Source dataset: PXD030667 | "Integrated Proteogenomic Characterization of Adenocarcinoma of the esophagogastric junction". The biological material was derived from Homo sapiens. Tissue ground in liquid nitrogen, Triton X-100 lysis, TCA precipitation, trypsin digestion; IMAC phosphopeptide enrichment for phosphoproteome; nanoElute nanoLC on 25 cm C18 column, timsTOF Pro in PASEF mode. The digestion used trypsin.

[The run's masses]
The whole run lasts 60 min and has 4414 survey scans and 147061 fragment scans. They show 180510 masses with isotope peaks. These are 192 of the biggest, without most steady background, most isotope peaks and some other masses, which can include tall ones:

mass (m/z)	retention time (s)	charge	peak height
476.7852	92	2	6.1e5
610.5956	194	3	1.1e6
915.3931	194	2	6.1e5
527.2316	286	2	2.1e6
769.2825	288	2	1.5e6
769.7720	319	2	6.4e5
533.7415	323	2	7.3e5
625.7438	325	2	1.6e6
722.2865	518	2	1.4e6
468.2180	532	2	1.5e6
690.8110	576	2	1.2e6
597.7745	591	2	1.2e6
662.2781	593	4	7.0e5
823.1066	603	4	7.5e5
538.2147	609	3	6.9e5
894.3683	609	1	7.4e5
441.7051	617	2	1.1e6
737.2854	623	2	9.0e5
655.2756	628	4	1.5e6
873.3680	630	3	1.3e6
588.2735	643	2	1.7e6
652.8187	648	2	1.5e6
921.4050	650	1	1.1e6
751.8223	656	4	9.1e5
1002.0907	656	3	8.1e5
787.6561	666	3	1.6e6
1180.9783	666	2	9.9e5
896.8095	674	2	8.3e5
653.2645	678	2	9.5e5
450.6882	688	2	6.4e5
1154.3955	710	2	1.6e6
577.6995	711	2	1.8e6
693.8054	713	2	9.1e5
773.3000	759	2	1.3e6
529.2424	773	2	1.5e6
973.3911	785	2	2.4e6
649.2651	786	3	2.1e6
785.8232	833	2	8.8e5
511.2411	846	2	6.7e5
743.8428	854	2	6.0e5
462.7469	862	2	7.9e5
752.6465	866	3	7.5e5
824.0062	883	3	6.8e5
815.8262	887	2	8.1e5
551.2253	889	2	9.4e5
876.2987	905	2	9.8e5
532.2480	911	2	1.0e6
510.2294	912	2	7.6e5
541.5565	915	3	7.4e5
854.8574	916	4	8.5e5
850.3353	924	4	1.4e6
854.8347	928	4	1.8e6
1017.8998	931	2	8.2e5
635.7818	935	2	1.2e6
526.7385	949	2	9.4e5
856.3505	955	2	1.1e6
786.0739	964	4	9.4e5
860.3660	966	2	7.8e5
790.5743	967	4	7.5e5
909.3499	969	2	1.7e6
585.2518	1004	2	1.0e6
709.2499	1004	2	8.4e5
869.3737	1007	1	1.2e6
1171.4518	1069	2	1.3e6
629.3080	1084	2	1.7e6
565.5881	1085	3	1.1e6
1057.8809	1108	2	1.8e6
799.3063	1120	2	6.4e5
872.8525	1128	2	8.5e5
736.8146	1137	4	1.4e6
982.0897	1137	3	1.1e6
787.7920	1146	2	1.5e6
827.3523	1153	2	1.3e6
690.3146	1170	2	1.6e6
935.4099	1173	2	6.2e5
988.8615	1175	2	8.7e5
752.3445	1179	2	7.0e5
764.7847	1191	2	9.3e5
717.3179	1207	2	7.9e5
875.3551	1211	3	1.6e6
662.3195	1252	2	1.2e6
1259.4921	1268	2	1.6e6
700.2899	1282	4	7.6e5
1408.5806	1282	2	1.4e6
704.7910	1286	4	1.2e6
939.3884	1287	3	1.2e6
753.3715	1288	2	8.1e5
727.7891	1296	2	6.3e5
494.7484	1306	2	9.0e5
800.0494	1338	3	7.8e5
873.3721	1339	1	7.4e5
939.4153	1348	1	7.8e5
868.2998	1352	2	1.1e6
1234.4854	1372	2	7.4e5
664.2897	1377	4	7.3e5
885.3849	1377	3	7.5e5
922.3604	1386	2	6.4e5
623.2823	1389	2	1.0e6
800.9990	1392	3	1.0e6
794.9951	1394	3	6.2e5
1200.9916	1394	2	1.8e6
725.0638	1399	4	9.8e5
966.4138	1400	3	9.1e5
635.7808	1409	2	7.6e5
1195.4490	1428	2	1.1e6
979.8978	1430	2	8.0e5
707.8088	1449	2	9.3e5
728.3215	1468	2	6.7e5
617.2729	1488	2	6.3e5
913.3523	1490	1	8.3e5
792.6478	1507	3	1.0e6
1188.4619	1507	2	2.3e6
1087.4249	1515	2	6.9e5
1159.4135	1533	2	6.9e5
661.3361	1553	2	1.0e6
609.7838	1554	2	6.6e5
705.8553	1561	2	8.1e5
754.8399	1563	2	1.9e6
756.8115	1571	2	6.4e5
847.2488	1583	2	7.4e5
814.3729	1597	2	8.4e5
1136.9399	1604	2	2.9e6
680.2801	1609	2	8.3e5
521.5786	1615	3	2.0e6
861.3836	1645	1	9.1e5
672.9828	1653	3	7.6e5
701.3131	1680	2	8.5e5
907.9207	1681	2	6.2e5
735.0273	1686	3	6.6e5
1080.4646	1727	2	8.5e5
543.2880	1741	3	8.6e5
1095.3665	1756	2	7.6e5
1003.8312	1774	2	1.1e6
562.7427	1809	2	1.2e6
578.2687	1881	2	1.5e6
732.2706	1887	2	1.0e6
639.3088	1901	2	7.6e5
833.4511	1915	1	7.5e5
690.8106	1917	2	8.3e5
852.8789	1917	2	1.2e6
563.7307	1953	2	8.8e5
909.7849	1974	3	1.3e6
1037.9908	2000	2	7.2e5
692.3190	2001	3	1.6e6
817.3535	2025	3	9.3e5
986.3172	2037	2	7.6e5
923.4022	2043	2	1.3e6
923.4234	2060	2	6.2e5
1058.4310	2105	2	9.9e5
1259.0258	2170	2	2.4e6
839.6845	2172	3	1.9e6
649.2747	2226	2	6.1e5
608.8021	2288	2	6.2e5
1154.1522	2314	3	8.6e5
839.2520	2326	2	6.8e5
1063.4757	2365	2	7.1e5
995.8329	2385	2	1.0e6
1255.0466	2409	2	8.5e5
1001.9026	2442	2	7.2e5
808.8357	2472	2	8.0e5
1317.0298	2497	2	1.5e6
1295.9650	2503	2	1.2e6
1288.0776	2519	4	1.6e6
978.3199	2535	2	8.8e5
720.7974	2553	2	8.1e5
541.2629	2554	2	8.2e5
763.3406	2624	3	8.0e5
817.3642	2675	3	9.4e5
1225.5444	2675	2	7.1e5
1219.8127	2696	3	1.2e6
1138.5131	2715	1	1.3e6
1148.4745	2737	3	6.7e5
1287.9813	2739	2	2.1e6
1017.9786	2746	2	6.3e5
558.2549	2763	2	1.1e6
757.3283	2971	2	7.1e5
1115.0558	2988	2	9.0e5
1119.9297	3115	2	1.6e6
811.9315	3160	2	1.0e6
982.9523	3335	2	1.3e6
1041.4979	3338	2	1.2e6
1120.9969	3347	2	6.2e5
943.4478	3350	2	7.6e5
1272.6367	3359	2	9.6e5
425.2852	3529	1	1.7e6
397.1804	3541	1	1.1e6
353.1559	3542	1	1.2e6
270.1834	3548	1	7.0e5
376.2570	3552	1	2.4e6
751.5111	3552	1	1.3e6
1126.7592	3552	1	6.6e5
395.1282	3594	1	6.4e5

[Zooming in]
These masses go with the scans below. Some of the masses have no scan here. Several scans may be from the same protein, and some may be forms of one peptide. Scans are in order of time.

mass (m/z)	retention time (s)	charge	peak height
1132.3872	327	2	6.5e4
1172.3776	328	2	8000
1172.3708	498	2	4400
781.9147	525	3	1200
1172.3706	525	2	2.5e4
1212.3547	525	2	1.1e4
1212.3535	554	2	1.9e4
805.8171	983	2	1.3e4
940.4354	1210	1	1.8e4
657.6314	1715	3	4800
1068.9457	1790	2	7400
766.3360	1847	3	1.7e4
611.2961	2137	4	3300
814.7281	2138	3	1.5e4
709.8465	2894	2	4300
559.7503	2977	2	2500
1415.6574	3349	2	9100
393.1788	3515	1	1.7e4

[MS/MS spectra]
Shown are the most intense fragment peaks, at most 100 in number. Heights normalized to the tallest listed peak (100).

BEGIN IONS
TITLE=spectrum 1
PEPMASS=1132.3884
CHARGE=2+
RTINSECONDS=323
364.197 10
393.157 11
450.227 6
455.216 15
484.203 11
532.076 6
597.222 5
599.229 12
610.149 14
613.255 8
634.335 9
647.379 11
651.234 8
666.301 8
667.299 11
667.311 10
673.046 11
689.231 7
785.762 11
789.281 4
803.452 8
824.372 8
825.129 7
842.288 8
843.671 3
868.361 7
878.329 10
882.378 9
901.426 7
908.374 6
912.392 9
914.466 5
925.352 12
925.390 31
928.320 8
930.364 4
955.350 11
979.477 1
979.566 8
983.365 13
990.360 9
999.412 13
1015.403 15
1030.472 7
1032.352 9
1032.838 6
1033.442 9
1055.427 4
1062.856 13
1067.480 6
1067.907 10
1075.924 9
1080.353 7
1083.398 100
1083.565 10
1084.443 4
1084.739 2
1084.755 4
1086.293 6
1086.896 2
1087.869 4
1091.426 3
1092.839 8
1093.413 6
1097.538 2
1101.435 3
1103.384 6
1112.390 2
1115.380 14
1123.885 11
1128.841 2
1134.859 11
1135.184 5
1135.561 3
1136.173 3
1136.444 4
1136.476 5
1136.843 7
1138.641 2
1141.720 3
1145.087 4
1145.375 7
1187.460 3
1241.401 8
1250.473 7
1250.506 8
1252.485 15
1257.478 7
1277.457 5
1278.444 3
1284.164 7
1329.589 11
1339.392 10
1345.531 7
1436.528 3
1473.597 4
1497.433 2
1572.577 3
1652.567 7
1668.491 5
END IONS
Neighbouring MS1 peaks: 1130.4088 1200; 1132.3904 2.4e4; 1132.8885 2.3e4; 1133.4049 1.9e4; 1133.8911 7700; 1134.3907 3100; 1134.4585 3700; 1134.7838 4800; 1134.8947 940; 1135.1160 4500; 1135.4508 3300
Proposed peptide: AEGHSDDESDS(+79.97)EGSDSESTSR
ID confidence: likely
Other contenders: AEGHSDDES(+79.97)DSEGSDSESTSR, unlikely
From: Serine/threonine-protein kinase 26 (STK26, Q9P289)
Fragment matches under the best match: 450.23 y4, 666.30 y6 +SE, 868.36 y8 +SD, 925.39 y9 +G, 1032.35 y19²⁺, 597.22 b6, 928.32 b9 +DES, 1339.39 b12 +DS(+79.97)E, 983.37 y19-H3PO4²⁺, 1087.87 y20-H2O²⁺, 1241.40 b12-H3PO4, 1083.40 parent-H3PO4²⁺, 1123.89 parent-NH3²⁺

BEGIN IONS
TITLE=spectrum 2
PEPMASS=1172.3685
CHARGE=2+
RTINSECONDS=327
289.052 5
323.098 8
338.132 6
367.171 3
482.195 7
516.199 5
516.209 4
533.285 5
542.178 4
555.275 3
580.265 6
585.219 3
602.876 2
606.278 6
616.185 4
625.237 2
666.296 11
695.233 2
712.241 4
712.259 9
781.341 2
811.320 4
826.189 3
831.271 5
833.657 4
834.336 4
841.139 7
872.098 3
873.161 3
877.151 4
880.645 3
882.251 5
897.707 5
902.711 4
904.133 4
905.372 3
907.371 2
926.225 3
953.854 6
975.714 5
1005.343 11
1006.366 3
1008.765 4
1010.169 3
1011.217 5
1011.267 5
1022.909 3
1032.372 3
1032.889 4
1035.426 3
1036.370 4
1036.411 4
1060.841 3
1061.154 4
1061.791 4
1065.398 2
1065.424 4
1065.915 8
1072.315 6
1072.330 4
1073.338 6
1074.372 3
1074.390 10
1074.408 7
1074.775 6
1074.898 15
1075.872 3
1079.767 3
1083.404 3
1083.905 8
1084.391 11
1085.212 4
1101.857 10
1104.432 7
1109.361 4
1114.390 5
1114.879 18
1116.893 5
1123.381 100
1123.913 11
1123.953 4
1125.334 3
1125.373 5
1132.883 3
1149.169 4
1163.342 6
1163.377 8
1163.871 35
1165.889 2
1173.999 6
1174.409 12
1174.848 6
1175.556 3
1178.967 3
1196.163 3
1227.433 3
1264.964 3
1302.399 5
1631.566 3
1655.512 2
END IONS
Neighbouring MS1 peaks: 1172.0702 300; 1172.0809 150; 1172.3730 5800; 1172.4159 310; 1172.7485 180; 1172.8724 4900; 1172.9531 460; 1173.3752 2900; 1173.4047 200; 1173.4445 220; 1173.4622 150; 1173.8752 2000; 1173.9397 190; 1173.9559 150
Proposed peptide: AEGHSDDES(+79.97)DSEGS(+79.97)DSESTSR
ID confidence: possible
Other contenders: AEGHSDDESDS(+79.97)EGS(+79.97)DSESTSR, unlikely
From: Serine/threonine-protein kinase 26 (STK26, Q9P289), if the peptide is right
Fragment matches under the best match: 666.30 y6, 781.34 y7 +D, 1005.34 y9 +GS(+79.97), 1072.33 y19²⁺, 482.20 b5, 712.26 b7 +DD, 907.37 y9-H3PO4, 1036.41 y10-H3PO4, 1123.38 parent-H3PO4²⁺, 1163.38 parent-H2O²⁺, 1163.87 parent-NH3²⁺

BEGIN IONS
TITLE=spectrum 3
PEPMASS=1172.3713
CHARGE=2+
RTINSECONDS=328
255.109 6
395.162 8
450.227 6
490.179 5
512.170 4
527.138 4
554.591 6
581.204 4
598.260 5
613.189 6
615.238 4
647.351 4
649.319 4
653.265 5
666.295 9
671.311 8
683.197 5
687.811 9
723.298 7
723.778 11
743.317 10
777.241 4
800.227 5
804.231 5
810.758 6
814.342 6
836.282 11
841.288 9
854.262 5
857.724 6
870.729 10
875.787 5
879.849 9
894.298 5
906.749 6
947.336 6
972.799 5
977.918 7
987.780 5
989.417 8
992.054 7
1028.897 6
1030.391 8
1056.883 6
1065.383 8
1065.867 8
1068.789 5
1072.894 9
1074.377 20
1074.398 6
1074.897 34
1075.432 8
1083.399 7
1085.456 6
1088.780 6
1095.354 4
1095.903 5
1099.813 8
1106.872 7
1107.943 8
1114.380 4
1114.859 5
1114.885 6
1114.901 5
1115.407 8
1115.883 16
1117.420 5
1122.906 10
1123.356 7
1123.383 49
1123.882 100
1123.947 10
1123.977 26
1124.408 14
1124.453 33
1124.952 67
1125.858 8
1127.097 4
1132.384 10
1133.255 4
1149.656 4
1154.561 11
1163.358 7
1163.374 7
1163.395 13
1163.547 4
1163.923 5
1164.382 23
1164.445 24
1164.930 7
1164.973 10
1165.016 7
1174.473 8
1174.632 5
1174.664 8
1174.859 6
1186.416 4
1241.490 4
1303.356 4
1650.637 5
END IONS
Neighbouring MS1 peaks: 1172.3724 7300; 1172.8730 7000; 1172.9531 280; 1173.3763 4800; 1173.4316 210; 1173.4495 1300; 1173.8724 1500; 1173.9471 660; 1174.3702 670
Proposed peptide: AEGHSDDESDS(+79.97)EGS(+79.97)DSESTSR
ID confidence: unlikely
Other contenders: AEGHSDDES(+79.97)DS(+79.97)EGSDSESTSR, unlikely; AEGHSDDES(+79.97)DSEGS(+79.97)DSESTSR, unlikely
From: Serine/threonine-protein kinase 26 (STK26, Q9P289), if the peptide is right
Fragment matches under the best match: 450.23 y4, 666.30 y6 +SE, 395.16 b4, 841.29 b8, 1123.38 parent-H3PO4²⁺, 1163.37 parent-H2O²⁺, 1123.88 parent-H3PO4²⁺ 13C

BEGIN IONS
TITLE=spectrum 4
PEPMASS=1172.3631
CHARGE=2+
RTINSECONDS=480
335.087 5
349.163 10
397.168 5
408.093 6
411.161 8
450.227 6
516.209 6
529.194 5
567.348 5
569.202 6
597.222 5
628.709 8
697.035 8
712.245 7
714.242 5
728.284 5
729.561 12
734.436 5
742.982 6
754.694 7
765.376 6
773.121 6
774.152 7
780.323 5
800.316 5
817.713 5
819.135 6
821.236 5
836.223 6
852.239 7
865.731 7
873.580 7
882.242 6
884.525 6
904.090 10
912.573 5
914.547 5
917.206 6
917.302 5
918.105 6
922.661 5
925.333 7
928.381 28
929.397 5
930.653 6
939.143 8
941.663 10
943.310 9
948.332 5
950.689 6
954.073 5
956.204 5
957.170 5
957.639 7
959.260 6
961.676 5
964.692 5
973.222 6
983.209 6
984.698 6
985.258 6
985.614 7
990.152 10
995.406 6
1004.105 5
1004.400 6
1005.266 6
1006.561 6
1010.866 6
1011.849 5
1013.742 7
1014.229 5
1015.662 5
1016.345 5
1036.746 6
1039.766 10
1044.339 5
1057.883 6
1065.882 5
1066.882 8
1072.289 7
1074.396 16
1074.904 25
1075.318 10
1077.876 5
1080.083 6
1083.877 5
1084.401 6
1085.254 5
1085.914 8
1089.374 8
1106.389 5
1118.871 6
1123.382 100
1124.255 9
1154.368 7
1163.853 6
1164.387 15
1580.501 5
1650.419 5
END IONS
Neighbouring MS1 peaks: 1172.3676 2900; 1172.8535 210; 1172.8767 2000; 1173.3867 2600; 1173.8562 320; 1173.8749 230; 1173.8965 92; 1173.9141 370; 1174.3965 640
Proposed peptide: AEGHSDDESDS(+79.97)EGS(+79.97)DSESTSR
ID confidence: unlikely
Other contenders: AEGHSDDES(+79.97)DSEGS(+79.97)DSESTSR, unlikely; AEGHSDDESDS(+79.97)EGSDS(+79.97)ESTSR, unlikely; AEGHSDDES(+79.97)DSEGSDS(+79.97)ESTSR, unlikely
From: Serine/threonine-protein kinase 26 (STK26, Q9P289), if the peptide is right
Fragment matches under the best match: 450.23 y4, 948.33 y8, 597.22 b6, 712.25 b7 +D, 1123.38 parent-H3PO4²⁺, 1163.85 parent-NH3²⁺

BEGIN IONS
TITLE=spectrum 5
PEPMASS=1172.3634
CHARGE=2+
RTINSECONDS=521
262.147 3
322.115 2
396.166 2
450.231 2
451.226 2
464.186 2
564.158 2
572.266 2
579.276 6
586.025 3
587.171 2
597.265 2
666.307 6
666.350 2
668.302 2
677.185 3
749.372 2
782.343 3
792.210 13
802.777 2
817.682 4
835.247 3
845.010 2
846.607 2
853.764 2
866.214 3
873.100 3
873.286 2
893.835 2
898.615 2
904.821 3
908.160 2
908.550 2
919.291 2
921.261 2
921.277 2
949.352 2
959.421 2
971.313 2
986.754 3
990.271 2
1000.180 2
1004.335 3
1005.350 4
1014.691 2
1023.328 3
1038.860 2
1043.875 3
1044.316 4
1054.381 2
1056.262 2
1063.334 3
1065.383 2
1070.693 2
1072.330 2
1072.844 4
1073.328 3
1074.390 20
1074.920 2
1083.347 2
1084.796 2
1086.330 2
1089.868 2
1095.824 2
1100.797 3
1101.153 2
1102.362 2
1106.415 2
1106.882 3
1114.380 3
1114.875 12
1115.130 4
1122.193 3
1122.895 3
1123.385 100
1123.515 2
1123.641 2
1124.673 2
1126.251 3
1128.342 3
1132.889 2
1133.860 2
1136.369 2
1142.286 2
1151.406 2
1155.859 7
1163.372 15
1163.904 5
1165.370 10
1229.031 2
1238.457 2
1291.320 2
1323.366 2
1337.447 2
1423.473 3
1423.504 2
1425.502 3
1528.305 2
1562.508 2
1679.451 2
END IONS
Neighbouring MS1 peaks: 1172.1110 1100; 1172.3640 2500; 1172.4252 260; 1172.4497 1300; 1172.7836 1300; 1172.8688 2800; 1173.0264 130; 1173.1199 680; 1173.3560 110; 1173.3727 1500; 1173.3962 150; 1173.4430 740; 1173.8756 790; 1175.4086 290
Proposed peptide: AEGHS(+79.97)DDESDSEGS(+79.97)DSESTSR
ID confidence: probable
Other contenders: AEGHS(+79.97)DDES(+79.97)DSEGSDSESTSR, unlikely
From: Serine/threonine-protein kinase 26 (STK26, Q9P289)
Fragment matches under the best match: 262.15 y2 +SR, 450.23 y4 +ST, 579.28 y5 +E, 666.31 y6 +S, 1005.35 y9 +GS(+79.97)D, 1423.47 y13, 1072.33 y19²⁺, 677.19 b6, 792.21 b7 +D, 921.26 b8 +E, 1238.46 y12-H3PO4, 1023.33 y19-H3PO4²⁺, 1063.33 y19-H2O²⁺, 1128.34 y20-NH3²⁺, 464.19 b5-H3PO4, 990.27 b9-H2O, 1123.39 parent-H3PO4²⁺, 1163.37 parent-H2O²⁺

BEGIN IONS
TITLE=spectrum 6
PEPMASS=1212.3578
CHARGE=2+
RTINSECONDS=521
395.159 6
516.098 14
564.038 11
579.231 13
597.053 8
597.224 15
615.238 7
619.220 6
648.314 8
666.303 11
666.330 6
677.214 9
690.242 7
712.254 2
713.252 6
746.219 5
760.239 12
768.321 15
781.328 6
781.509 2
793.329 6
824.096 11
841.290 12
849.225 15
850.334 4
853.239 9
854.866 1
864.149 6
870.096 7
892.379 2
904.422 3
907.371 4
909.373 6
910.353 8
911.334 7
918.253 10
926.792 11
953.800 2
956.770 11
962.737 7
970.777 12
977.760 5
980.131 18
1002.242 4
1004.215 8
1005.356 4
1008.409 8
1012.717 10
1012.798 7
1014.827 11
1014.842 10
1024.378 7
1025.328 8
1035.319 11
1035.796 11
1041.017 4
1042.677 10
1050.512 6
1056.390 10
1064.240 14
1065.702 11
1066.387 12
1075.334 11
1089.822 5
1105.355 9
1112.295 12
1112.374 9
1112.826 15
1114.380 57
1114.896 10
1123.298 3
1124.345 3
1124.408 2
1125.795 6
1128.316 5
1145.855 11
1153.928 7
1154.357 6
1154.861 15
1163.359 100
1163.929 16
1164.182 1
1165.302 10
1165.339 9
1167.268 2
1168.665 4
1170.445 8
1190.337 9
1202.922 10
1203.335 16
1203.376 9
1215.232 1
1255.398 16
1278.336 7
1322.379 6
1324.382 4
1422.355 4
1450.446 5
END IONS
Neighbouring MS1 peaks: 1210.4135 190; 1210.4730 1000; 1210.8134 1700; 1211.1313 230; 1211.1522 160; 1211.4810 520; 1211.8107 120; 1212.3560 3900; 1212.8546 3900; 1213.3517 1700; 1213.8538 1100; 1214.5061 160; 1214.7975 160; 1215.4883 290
Proposed peptide: AEGHSDDES(+79.97)DS(+79.97)EGS(+79.97)DSESTSR
ID confidence: likely
Other contenders: none in contention
From: Serine/threonine-protein kinase 26 (STK26, Q9P289), if the peptide is right
Fragment matches: 666.30 y6, 781.33 y7 +D, 1005.36 y9 +GS(+79.97), 597.22 b6, 712.25 b7 +D, 841.29 b8 +E, 907.37 y9-H3PO4, 962.74 y16-H2O²⁺, 1025.33 b10-H3PO4, 1163.36 parent-H3PO4²⁺, 1203.34 parent-H2O²⁺

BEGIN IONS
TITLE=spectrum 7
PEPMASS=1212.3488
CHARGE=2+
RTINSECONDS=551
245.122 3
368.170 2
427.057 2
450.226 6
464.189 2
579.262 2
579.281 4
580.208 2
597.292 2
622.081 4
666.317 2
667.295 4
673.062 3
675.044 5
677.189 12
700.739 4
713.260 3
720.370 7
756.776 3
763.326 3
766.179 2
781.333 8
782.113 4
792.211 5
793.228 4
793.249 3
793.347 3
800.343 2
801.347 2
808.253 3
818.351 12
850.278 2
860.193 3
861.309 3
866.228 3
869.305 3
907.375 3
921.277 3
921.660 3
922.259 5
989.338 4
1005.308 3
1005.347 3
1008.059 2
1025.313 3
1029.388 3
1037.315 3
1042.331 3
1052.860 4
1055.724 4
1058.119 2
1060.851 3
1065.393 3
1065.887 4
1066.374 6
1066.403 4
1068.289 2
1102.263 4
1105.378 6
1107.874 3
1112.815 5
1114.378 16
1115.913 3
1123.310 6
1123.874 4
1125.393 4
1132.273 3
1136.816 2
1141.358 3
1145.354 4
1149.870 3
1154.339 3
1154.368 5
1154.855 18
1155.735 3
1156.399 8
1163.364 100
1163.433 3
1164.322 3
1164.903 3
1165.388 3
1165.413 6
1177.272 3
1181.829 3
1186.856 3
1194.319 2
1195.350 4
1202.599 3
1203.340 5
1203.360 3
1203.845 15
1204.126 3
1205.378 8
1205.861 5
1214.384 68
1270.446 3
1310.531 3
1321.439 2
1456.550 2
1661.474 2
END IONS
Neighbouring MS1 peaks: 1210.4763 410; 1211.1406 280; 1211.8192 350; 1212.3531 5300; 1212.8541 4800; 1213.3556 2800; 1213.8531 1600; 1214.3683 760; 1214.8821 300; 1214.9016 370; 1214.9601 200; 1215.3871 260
Against scan 5, the neutral mass is about 79.97 Da heavier. Recurring here: scan 5's b6, b7, b8, y4, y5, y6 and y9.
Proposed peptide: AEGHS(+79.97)DDESDS(+79.97)EGS(+79.97)DSESTSR
ID confidence: possible
Other contenders: AEGHS(+79.97)DDESDS(+79.97)EGSDS(+79.97)ESTSR, unlikely
From: Serine/threonine-protein kinase 26 (STK26, Q9P289), if the peptide is right
Fragment matches under the best match: 450.23 y4, 579.28 y5 +E, 666.32 y6 +S, 781.33 y7 +D, 1005.35 y9 +GS(+79.97), 677.19 b6, 792.21 b7 +D, 921.28 b8 +E, 1123.31 b10 +SD, 245.12 y2-NH3, 763.33 y7-H2O, 907.38 y9-H3PO4, 808.25 y14-NH3²⁺, 464.19 b5-H3PO4, 1163.36 parent-H3PO4²⁺, 1203.36 parent-H2O²⁺, 1203.85 parent-NH3²⁺

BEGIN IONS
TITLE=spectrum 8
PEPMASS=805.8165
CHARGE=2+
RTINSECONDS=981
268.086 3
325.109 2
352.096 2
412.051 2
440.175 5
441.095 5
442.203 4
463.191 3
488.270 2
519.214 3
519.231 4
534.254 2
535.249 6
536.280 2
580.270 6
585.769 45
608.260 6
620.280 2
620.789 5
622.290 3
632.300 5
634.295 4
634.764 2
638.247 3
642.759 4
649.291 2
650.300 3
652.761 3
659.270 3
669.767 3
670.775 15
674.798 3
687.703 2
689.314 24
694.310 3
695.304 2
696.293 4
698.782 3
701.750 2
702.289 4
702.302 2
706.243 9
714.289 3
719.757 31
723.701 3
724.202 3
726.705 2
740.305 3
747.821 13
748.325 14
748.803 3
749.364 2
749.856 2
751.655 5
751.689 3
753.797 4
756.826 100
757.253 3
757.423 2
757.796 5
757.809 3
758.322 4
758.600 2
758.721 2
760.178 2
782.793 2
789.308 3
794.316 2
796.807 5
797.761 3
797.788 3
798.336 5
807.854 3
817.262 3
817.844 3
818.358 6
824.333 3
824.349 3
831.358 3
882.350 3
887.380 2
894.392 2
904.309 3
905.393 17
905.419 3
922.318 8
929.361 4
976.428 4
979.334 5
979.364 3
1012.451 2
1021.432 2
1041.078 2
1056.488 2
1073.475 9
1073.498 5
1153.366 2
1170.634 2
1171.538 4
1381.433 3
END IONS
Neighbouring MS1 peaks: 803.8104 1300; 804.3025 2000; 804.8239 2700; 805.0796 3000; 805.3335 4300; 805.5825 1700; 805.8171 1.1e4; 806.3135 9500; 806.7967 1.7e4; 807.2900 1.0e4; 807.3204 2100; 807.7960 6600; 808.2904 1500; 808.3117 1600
Proposed peptide: DTGS(+79.97)PPASEGPTDGSR
ID confidence: confident
Other contenders: none in contention
From: KICSTOR complex protein ITFG2 (ITFG2, Q969R8)
Fragment matches: 535.25 y5, 632.30 y6 +P, 689.31 y7 +G, 818.36 y8 +E, 905.39 y9 +S, 976.43 y10 +A, 1073.48 y11 +P, 585.77 y12²⁺ +P, 441.10 b4, 706.24 b7 +PPA, 922.32 b9 +SE, 979.33 b10 +G, 887.38 y9-H2O, 620.28 y13-H3PO4²⁺, 440.18 b5-H3PO4, 608.26 b7-H3PO4, 695.30 b8-H3PO4, 824.35 b9-H3PO4, 904.31 b9-H2O, 756.83 parent-H3PO4²⁺, 796.81 parent-H2O²⁺

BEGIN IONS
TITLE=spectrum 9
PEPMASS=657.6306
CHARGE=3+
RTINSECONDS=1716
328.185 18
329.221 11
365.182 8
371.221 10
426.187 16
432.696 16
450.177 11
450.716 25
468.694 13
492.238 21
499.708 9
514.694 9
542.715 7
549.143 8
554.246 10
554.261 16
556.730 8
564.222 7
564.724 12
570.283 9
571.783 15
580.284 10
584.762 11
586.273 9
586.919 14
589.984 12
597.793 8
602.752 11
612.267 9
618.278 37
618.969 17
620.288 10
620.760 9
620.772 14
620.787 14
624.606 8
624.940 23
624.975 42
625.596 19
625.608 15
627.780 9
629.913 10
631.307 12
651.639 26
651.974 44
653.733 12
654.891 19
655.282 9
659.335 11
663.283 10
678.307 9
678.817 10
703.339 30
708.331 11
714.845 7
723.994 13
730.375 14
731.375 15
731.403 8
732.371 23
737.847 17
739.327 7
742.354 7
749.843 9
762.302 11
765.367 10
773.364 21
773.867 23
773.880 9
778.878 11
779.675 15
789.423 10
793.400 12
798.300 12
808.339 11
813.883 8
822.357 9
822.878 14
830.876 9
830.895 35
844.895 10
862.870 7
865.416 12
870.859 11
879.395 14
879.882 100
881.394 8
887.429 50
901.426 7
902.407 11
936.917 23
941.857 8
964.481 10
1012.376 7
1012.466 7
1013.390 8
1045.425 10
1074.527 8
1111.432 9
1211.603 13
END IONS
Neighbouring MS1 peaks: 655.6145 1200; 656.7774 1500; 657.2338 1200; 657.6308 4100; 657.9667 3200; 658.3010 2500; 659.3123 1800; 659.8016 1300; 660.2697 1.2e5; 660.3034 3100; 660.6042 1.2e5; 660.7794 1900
Proposed peptide: VLDAS(+79.97)GHHETLIGEEQR
ID confidence: confident
Other contenders: none in contention
From: KICSTOR complex protein ITFG2 (ITFG2, Q969R8)
Fragment matches: 618.28 y5, 731.38 y6 +I, 1074.53 y9 +ETL, 1211.60 y10 +H, 703.34 y12²⁺ +GH, 822.36 y14²⁺ +AS(+79.97), 879.88 y15²⁺ +D, 586.92 y15³⁺, 624.61 y16³⁺ +L, 328.19 b3 +VLD, 564.22 b10²⁺, 620.77 b11²⁺ +L, 597.79 y10-NH3²⁺, 737.85 y13-H3PO4²⁺, 773.36 y14-H3PO4²⁺, 830.90 y15-H3PO4²⁺, 870.86 y15-H2O²⁺, 887.43 y16-H3PO4²⁺, 571.78 b11-H3PO4²⁺, 624.98 parent-H3PO4³⁺, 651.64 parent-H2O³⁺, 651.97 parent-NH3³⁺, 773.87 y14-H3PO4²⁺ 13C

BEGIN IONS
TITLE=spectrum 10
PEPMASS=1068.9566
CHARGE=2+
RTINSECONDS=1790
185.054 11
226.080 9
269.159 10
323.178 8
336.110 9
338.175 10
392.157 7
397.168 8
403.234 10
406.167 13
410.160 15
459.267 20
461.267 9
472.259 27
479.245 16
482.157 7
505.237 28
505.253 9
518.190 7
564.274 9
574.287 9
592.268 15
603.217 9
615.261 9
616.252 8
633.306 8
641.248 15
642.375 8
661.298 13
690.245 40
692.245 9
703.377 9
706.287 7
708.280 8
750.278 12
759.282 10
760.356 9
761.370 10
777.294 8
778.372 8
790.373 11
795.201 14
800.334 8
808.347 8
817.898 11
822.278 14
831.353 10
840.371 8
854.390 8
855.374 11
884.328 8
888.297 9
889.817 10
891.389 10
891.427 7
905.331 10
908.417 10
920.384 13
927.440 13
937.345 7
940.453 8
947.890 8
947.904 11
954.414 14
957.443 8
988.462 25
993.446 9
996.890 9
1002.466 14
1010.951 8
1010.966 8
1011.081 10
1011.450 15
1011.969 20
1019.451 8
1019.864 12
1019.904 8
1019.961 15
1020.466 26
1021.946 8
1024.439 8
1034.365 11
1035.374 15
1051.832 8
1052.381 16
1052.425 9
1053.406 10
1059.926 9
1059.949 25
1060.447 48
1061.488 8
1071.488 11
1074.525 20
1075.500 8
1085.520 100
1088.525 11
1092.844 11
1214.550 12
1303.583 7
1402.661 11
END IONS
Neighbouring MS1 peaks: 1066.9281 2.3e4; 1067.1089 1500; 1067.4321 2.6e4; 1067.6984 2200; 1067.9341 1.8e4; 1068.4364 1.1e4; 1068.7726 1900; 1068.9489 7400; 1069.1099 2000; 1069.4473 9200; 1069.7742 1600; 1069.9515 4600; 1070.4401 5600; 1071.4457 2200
Proposed peptide: QPNS(+79.97)LSSEEPPTSEDQVGR
ID confidence: possible
Other contenders: QPNSLS(+79.97)SEEPPTSEDQVGR, possible; QPNSLSS(+79.97)EEPPTSEDQVGR, unlikely
From: Rho guanine nucleotide exchange factor 10 (ARHGEF10, O15013)
Fragment matches under the best match: 459.27 y4, 574.29 y5 +D, 790.37 y7 +SE, 891.43 y8 +T, 988.46 y9 +P, 1085.52 y10 +P, 1214.55 y11 +E, 1052.38 b9, 947.89 y17-NH3²⁺, 603.22 b5-NH3, 690.25 b6-NH3, 777.29 b7-NH3, 905.33 b8-H2O, 954.41 b9-H3PO4, 1034.37 b9-H2O, 1035.37 b9-NH3, 1019.96 parent-H3PO4²⁺, 1059.95 parent-H2O²⁺, 1060.45 parent-NH3²⁺, 1020.47 parent-H3PO4²⁺ 13C

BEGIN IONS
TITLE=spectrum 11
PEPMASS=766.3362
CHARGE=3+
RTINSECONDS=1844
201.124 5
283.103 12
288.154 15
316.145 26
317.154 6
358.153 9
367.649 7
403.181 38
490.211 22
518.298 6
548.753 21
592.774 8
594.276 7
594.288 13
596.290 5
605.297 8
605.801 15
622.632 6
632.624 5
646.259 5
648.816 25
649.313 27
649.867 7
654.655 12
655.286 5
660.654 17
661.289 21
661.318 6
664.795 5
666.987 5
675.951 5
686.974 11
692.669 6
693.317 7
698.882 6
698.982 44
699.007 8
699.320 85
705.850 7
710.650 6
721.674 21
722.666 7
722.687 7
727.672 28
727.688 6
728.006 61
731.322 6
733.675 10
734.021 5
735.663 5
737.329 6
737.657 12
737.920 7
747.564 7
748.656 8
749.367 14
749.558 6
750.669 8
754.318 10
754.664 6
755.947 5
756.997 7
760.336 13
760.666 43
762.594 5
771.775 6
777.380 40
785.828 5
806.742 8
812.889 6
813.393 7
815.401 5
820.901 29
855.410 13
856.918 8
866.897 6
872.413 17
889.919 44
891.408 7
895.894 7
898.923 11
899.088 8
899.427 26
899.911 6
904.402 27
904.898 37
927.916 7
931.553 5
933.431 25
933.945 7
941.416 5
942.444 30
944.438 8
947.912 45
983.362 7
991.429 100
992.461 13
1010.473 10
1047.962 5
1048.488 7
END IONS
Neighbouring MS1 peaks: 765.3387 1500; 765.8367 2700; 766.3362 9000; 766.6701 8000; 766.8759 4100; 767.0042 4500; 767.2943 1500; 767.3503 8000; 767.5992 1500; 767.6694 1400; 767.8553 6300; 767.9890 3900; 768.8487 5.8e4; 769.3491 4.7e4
Proposed peptide: SDLSSS(+79.97)SGSLSLSHGSSSLEHR
ID confidence: probable
Other contenders: SDLSSSS(+79.97)GSLSLSHGSSSLEHR, unlikely
From: Rho guanine nucleotide exchange factor 10 (ARHGEF10, O15013)
Fragment matches under the best match: 815.40 y7, 872.41 y8 +G, 548.75 y10²⁺ +SH, 605.30 y11²⁺ +L, 648.82 y12²⁺ +S, 777.38 y15²⁺ +GSL, 820.90 y16²⁺ +S, 904.40 y17²⁺ +S(+79.97), 947.91 y18²⁺ +S, 991.43 y19²⁺ +S, 661.29 y19³⁺, 1047.96 y20²⁺ +L, 698.98 y20³⁺, 737.33 y21³⁺ +D, 316.15 b3 +SDL, 403.18 b4 +S, 490.21 b5 +S, 855.41 y8-NH3, 992.46 y9-NH3, 596.29 y11-H2O²⁺, 895.89 y17-NH3²⁺, 898.92 y18-H3PO4²⁺, 942.44 y19-H3PO4²⁺, 646.26 b7-H3PO4, 983.36 b10-H2O, 944.44 b20-H3PO4²⁺, 288.15 a3, 733.68 parent-H3PO4³⁺, 760.34 parent-H2O³⁺, 760.67 parent-NH3³⁺, 201.12 internal LS, 649.31 y12²⁺ 13C, 699.32 y20³⁺ 13C, 737.66 y21³⁺ 13C, 904.90 y17²⁺ 13C

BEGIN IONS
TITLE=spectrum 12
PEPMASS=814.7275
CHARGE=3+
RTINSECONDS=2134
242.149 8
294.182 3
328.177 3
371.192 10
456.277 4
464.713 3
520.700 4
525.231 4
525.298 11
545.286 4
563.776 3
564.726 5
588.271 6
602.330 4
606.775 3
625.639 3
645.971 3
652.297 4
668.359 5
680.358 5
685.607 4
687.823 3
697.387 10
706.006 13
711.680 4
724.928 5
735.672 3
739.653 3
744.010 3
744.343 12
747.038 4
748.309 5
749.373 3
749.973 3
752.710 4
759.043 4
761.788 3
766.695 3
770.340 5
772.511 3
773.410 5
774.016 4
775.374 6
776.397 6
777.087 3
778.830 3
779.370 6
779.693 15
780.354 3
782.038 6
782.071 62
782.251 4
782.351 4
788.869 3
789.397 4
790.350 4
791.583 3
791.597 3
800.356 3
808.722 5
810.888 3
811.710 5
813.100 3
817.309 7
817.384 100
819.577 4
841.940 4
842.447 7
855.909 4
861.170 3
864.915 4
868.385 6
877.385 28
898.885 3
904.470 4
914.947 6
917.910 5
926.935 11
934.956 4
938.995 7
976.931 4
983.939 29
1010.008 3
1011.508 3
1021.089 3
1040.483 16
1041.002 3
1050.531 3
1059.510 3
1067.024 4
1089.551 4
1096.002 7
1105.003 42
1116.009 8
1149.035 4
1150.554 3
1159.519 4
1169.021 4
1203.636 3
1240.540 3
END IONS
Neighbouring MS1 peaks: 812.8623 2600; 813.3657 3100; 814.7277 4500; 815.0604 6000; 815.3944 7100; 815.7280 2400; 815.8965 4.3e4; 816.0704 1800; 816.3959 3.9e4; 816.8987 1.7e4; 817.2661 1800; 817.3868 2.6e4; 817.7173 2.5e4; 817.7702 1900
Relative to scan 9, this peptide measures about 471.29 Da heavier. Shifted by that mass, divided by the ion's charge: that scan's y5 to 1089.55 (y9 here), y12²⁺ to 939.00 (y16²⁺ here), y15³⁺ to 744.01 (y19³⁺ here).
Proposed peptide: VLDAS(+79.97)GHHETLIGEEQRPVFK
ID confidence: confident
Other contenders: none in contention
From: KICSTOR complex protein ITFG2 (ITFG2, Q969R8)
Fragment matches: 294.18 y2 +FK, 1089.55 y9, 545.29 y9²⁺, 773.41 y13²⁺, 841.94 y14²⁺ +H, 939.00 y16²⁺ +GH, 744.01 y19³⁺ +DAS(+79.97), 1240.54 b11, 770.34 b14²⁺ +IGE, 898.89 b16²⁺ +EQ, 976.93 b17²⁺ +R, 464.71 b9-H3PO4²⁺, 782.07 parent-H3PO4³⁺, 808.72 parent-H2O³⁺, 842.45 y14²⁺ 13C

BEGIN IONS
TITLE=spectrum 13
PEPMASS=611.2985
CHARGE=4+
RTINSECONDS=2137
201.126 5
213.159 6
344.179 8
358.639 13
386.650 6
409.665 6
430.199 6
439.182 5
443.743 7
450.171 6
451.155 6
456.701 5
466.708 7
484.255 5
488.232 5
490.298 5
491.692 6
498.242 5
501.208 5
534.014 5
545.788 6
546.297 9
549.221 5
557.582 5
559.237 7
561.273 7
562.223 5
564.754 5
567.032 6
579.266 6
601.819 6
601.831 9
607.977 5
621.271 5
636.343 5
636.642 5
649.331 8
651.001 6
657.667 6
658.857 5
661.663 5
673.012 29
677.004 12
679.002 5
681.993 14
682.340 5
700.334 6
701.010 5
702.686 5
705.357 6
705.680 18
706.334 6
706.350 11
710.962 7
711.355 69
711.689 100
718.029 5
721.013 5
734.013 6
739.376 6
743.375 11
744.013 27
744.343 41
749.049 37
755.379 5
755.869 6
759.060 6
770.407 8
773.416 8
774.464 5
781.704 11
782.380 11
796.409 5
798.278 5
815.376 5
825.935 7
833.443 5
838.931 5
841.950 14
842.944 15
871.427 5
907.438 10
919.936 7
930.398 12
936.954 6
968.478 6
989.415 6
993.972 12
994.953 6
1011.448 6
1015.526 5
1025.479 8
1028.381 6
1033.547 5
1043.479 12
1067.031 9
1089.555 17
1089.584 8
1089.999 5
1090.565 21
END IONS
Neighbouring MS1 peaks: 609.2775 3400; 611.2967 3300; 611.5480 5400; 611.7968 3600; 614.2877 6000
Same neutral mass as scan 12, in a different charge state and at about the same time. Recurring here: that scan's y9, y13²⁺, y14²⁺ and y19³⁺.
Proposed peptide: VLDAS(+79.97)GHHETLIGEEQRPVFK
ID confidence: confident
Other contenders: none in contention
From: KICSTOR complex protein ITFG2 (ITFG2, Q969R8)
Fragment matches: 490.30 y4, 774.46 y6 +QR, 1089.56 y9 +GEE, 601.83 y10²⁺ +I, 773.42 y13²⁺ +ETL, 841.95 y14²⁺ +H, 681.99 y17³⁺ +S(+79.97)GH, 705.68 y18³⁺ +A, 744.01 y19³⁺ +D, 781.70 y20³⁺ +L, 213.16 b2 +VL, 1025.48 b18²⁺, 443.74 y7-NH3²⁺, 1015.53 y8-NH3, 833.44 y14-NH3²⁺, 744.34 y19³⁺ 13C, 1090.57 y9 13C

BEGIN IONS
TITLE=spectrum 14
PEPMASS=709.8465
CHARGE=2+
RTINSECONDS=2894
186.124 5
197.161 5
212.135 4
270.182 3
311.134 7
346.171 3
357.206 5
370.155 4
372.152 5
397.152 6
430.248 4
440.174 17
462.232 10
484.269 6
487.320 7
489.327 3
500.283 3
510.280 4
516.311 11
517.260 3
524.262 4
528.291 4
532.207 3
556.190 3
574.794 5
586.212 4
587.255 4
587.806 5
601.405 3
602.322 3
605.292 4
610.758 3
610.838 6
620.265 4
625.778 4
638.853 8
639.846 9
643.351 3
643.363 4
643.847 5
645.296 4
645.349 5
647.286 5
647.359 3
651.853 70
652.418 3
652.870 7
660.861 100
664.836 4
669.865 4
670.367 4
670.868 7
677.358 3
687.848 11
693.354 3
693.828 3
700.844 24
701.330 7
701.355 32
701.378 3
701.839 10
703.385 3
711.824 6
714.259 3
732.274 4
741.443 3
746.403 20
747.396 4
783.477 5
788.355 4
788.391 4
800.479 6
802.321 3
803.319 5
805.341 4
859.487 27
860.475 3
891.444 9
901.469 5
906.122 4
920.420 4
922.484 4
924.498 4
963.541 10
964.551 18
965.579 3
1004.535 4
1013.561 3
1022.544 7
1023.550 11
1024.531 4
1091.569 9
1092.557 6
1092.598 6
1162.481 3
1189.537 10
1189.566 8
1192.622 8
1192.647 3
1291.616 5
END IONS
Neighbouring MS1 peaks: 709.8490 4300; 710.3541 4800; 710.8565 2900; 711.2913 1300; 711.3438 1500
Proposed peptide: KTS(+79.97)YLTELIDR
ID confidence: probable
Other contenders: none in contention
From: Serine/threonine-protein kinase 26 (STK26, Q9P289) (or a close relative)
Fragment matches: 516.31 y4, 645.35 y5 +E, 746.40 y6 +T, 859.49 y7 +L, 430.25 y7²⁺, 1022.54 y8 +Y, 1189.54 y9 +S(+79.97), 397.15 b3 +KTS(+79.97), 1004.54 y8-H2O, 1091.57 y9-H3PO4, 1192.62 y10-H3PO4, 212.14 b2-H2O, 462.23 b4-H3PO4, 660.86 parent-H3PO4²⁺, 700.84 parent-H2O²⁺, 701.33 parent-NH3²⁺

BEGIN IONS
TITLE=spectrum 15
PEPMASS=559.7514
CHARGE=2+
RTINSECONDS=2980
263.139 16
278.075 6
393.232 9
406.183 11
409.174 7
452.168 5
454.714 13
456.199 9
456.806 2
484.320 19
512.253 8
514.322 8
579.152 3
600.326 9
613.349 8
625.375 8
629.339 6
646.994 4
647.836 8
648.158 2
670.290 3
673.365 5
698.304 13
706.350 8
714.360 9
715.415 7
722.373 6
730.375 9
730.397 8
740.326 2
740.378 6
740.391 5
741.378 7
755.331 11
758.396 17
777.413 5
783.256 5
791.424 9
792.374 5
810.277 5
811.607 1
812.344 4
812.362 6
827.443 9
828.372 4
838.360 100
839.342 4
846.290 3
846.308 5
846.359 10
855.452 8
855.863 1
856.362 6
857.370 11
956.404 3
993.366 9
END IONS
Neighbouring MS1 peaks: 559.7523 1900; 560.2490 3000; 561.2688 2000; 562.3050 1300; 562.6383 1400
Proposed peptide: RNT(+79.97)FVGTPF
ID confidence: confident
Other contenders: none in contention
From: Serine/threonine-protein kinase 26 (STK26, Q9P289) (or a close relative)
Fragment matches: 263.14 y2 +PF, 452.17 b3 +RNT(+79.97), 698.30 b5 +FV, 755.33 b6 +G, 856.36 b7 +T, 600.33 b5-H3PO4, 758.40 b7-H3PO4, 838.36 b7-H2O, 839.34 b7-NH3, 855.45 b8-H3PO4

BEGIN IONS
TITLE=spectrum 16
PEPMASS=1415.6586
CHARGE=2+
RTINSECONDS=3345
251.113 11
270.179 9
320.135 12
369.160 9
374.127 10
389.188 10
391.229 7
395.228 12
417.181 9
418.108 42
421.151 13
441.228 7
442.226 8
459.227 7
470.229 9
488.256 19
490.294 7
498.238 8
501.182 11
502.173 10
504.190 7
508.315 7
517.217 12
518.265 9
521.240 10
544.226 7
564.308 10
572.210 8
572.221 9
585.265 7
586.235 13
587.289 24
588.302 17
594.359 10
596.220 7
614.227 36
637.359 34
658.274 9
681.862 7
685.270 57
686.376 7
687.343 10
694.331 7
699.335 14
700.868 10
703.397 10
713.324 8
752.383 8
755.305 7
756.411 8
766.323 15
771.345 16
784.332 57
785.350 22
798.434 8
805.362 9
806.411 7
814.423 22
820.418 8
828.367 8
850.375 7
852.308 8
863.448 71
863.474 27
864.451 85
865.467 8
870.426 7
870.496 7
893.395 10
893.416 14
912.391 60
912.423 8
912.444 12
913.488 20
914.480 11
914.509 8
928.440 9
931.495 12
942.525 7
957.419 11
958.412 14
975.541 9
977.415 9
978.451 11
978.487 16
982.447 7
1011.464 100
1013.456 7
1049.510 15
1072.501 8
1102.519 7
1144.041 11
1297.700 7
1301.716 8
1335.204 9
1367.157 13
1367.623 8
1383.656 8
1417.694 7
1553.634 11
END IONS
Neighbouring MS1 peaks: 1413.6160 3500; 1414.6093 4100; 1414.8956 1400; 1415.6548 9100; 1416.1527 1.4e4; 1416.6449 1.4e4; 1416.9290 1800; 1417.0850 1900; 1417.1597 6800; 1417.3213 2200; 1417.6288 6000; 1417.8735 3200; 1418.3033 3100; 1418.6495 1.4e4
Proposed peptide: (+42.01)-AHS(+79.97)PVAVQVPGM(+15.99)QNNIADPEELFTK
ID confidence: confident
Other contenders: none in contention
From: Serine/threonine-protein kinase 26 (STK26, Q9P289)
Fragment matches: 395.23 y3 +FTK, 508.32 y4 +L, 637.36 y5 +E, 863.45 y7 +PE, 978.49 y8 +D, 1049.51 y9 +A, 251.11 b2 +(+42.01)-AH, 418.11 b3 +S(+79.97), 614.23 b5 +PV, 685.27 b6 +A, 784.33 b7 +V, 912.39 b8 +Q, 1011.46 b9 +V, 490.29 y4-H2O, 687.34 y12-NH3²⁺, 320.14 b3-H3PO4, 417.18 b4-H3PO4, 596.22 b5-H2O, 587.29 b6-H3PO4, 766.32 b7-H2O, 814.42 b8-H3PO4, 913.49 b9-H3PO4, 586.24 a5, 1383.66 parent-CH4SO²⁺, 270.18 internal VAV, 501.18 internal HS(+79.97)PV, 594.36 internal PVAVQV

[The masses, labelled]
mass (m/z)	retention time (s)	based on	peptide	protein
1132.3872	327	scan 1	AEGHSDDESDS(+79.97)EGSDSESTSR (site uncertain)	STK26
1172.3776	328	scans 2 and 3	AEGHSDDES(+79.97)DSEGS(+79.97)DSESTSR (only a guess)	STK26, if the peptide is right
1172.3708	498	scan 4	AEGHSDDESDS(+79.97)EGS(+79.97)DSESTSR (only a guess)	STK26, if the peptide is right
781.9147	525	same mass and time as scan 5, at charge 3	AEGHS(+79.97)DDESDSEGS(+79.97)DSESTSR (site uncertain)	STK26
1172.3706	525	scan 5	AEGHS(+79.97)DDESDSEGS(+79.97)DSESTSR (site uncertain)	STK26
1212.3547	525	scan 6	AEGHSDDES(+79.97)DS(+79.97)EGS(+79.97)DSESTSR (uncertain)	STK26, if the peptide is right
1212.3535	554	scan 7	AEGHS(+79.97)DDESDS(+79.97)EGS(+79.97)DSESTSR (uncertain)	STK26, if the peptide is right
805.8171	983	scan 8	DTGS(+79.97)PPASEGPTDGSR	ITFG2
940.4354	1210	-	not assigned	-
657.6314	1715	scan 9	VLDAS(+79.97)GHHETLIGEEQR	ITFG2
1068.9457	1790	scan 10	QPNS(+79.97)LSSEEPPTSEDQVGR (site uncertain)	ARHGEF10
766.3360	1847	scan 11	SDLSSS(+79.97)SGSLSLSHGSSSLEHR (site uncertain)	ARHGEF10
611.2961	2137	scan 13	VLDAS(+79.97)GHHETLIGEEQRPVFK	ITFG2
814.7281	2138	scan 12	VLDAS(+79.97)GHHETLIGEEQRPVFK	ITFG2
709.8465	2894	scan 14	KTS(+79.97)YLTELIDR	STK26 (or a close relative)
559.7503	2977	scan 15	RNT(+79.97)FVGTPF	STK26 (or a close relative)
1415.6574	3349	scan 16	(+42.01)-AHS(+79.97)PVAVQVPGM(+15.99)QNNIADPEELFTK	STK26
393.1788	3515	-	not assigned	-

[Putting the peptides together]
- Scans 1, 5, 14, 15 and 16: 4 peptides of Serine/threonine-protein kinase 26 (STK26, Q9P289). These scans cover residues 2-26, 176-184, 280-290 and 296-316 of its 416 residues. 2 of the peptides could also come from a close relative. Scans 2, 3, 4, 6 and 7 may belong here too.
- Scans 8, 9, 12 and 13: 3 peptides of KICSTOR complex protein ITFG2 (ITFG2, Q969R8). These scans cover residues 100-120 and 217-232 of its 447 residues.
- Scans 10 and 11: 2 peptides of Rho guanine nucleotide exchange factor 10 (ARHGEF10, O15013). These scans cover residues 195-213 and 1279-1300 of its 1369 residues.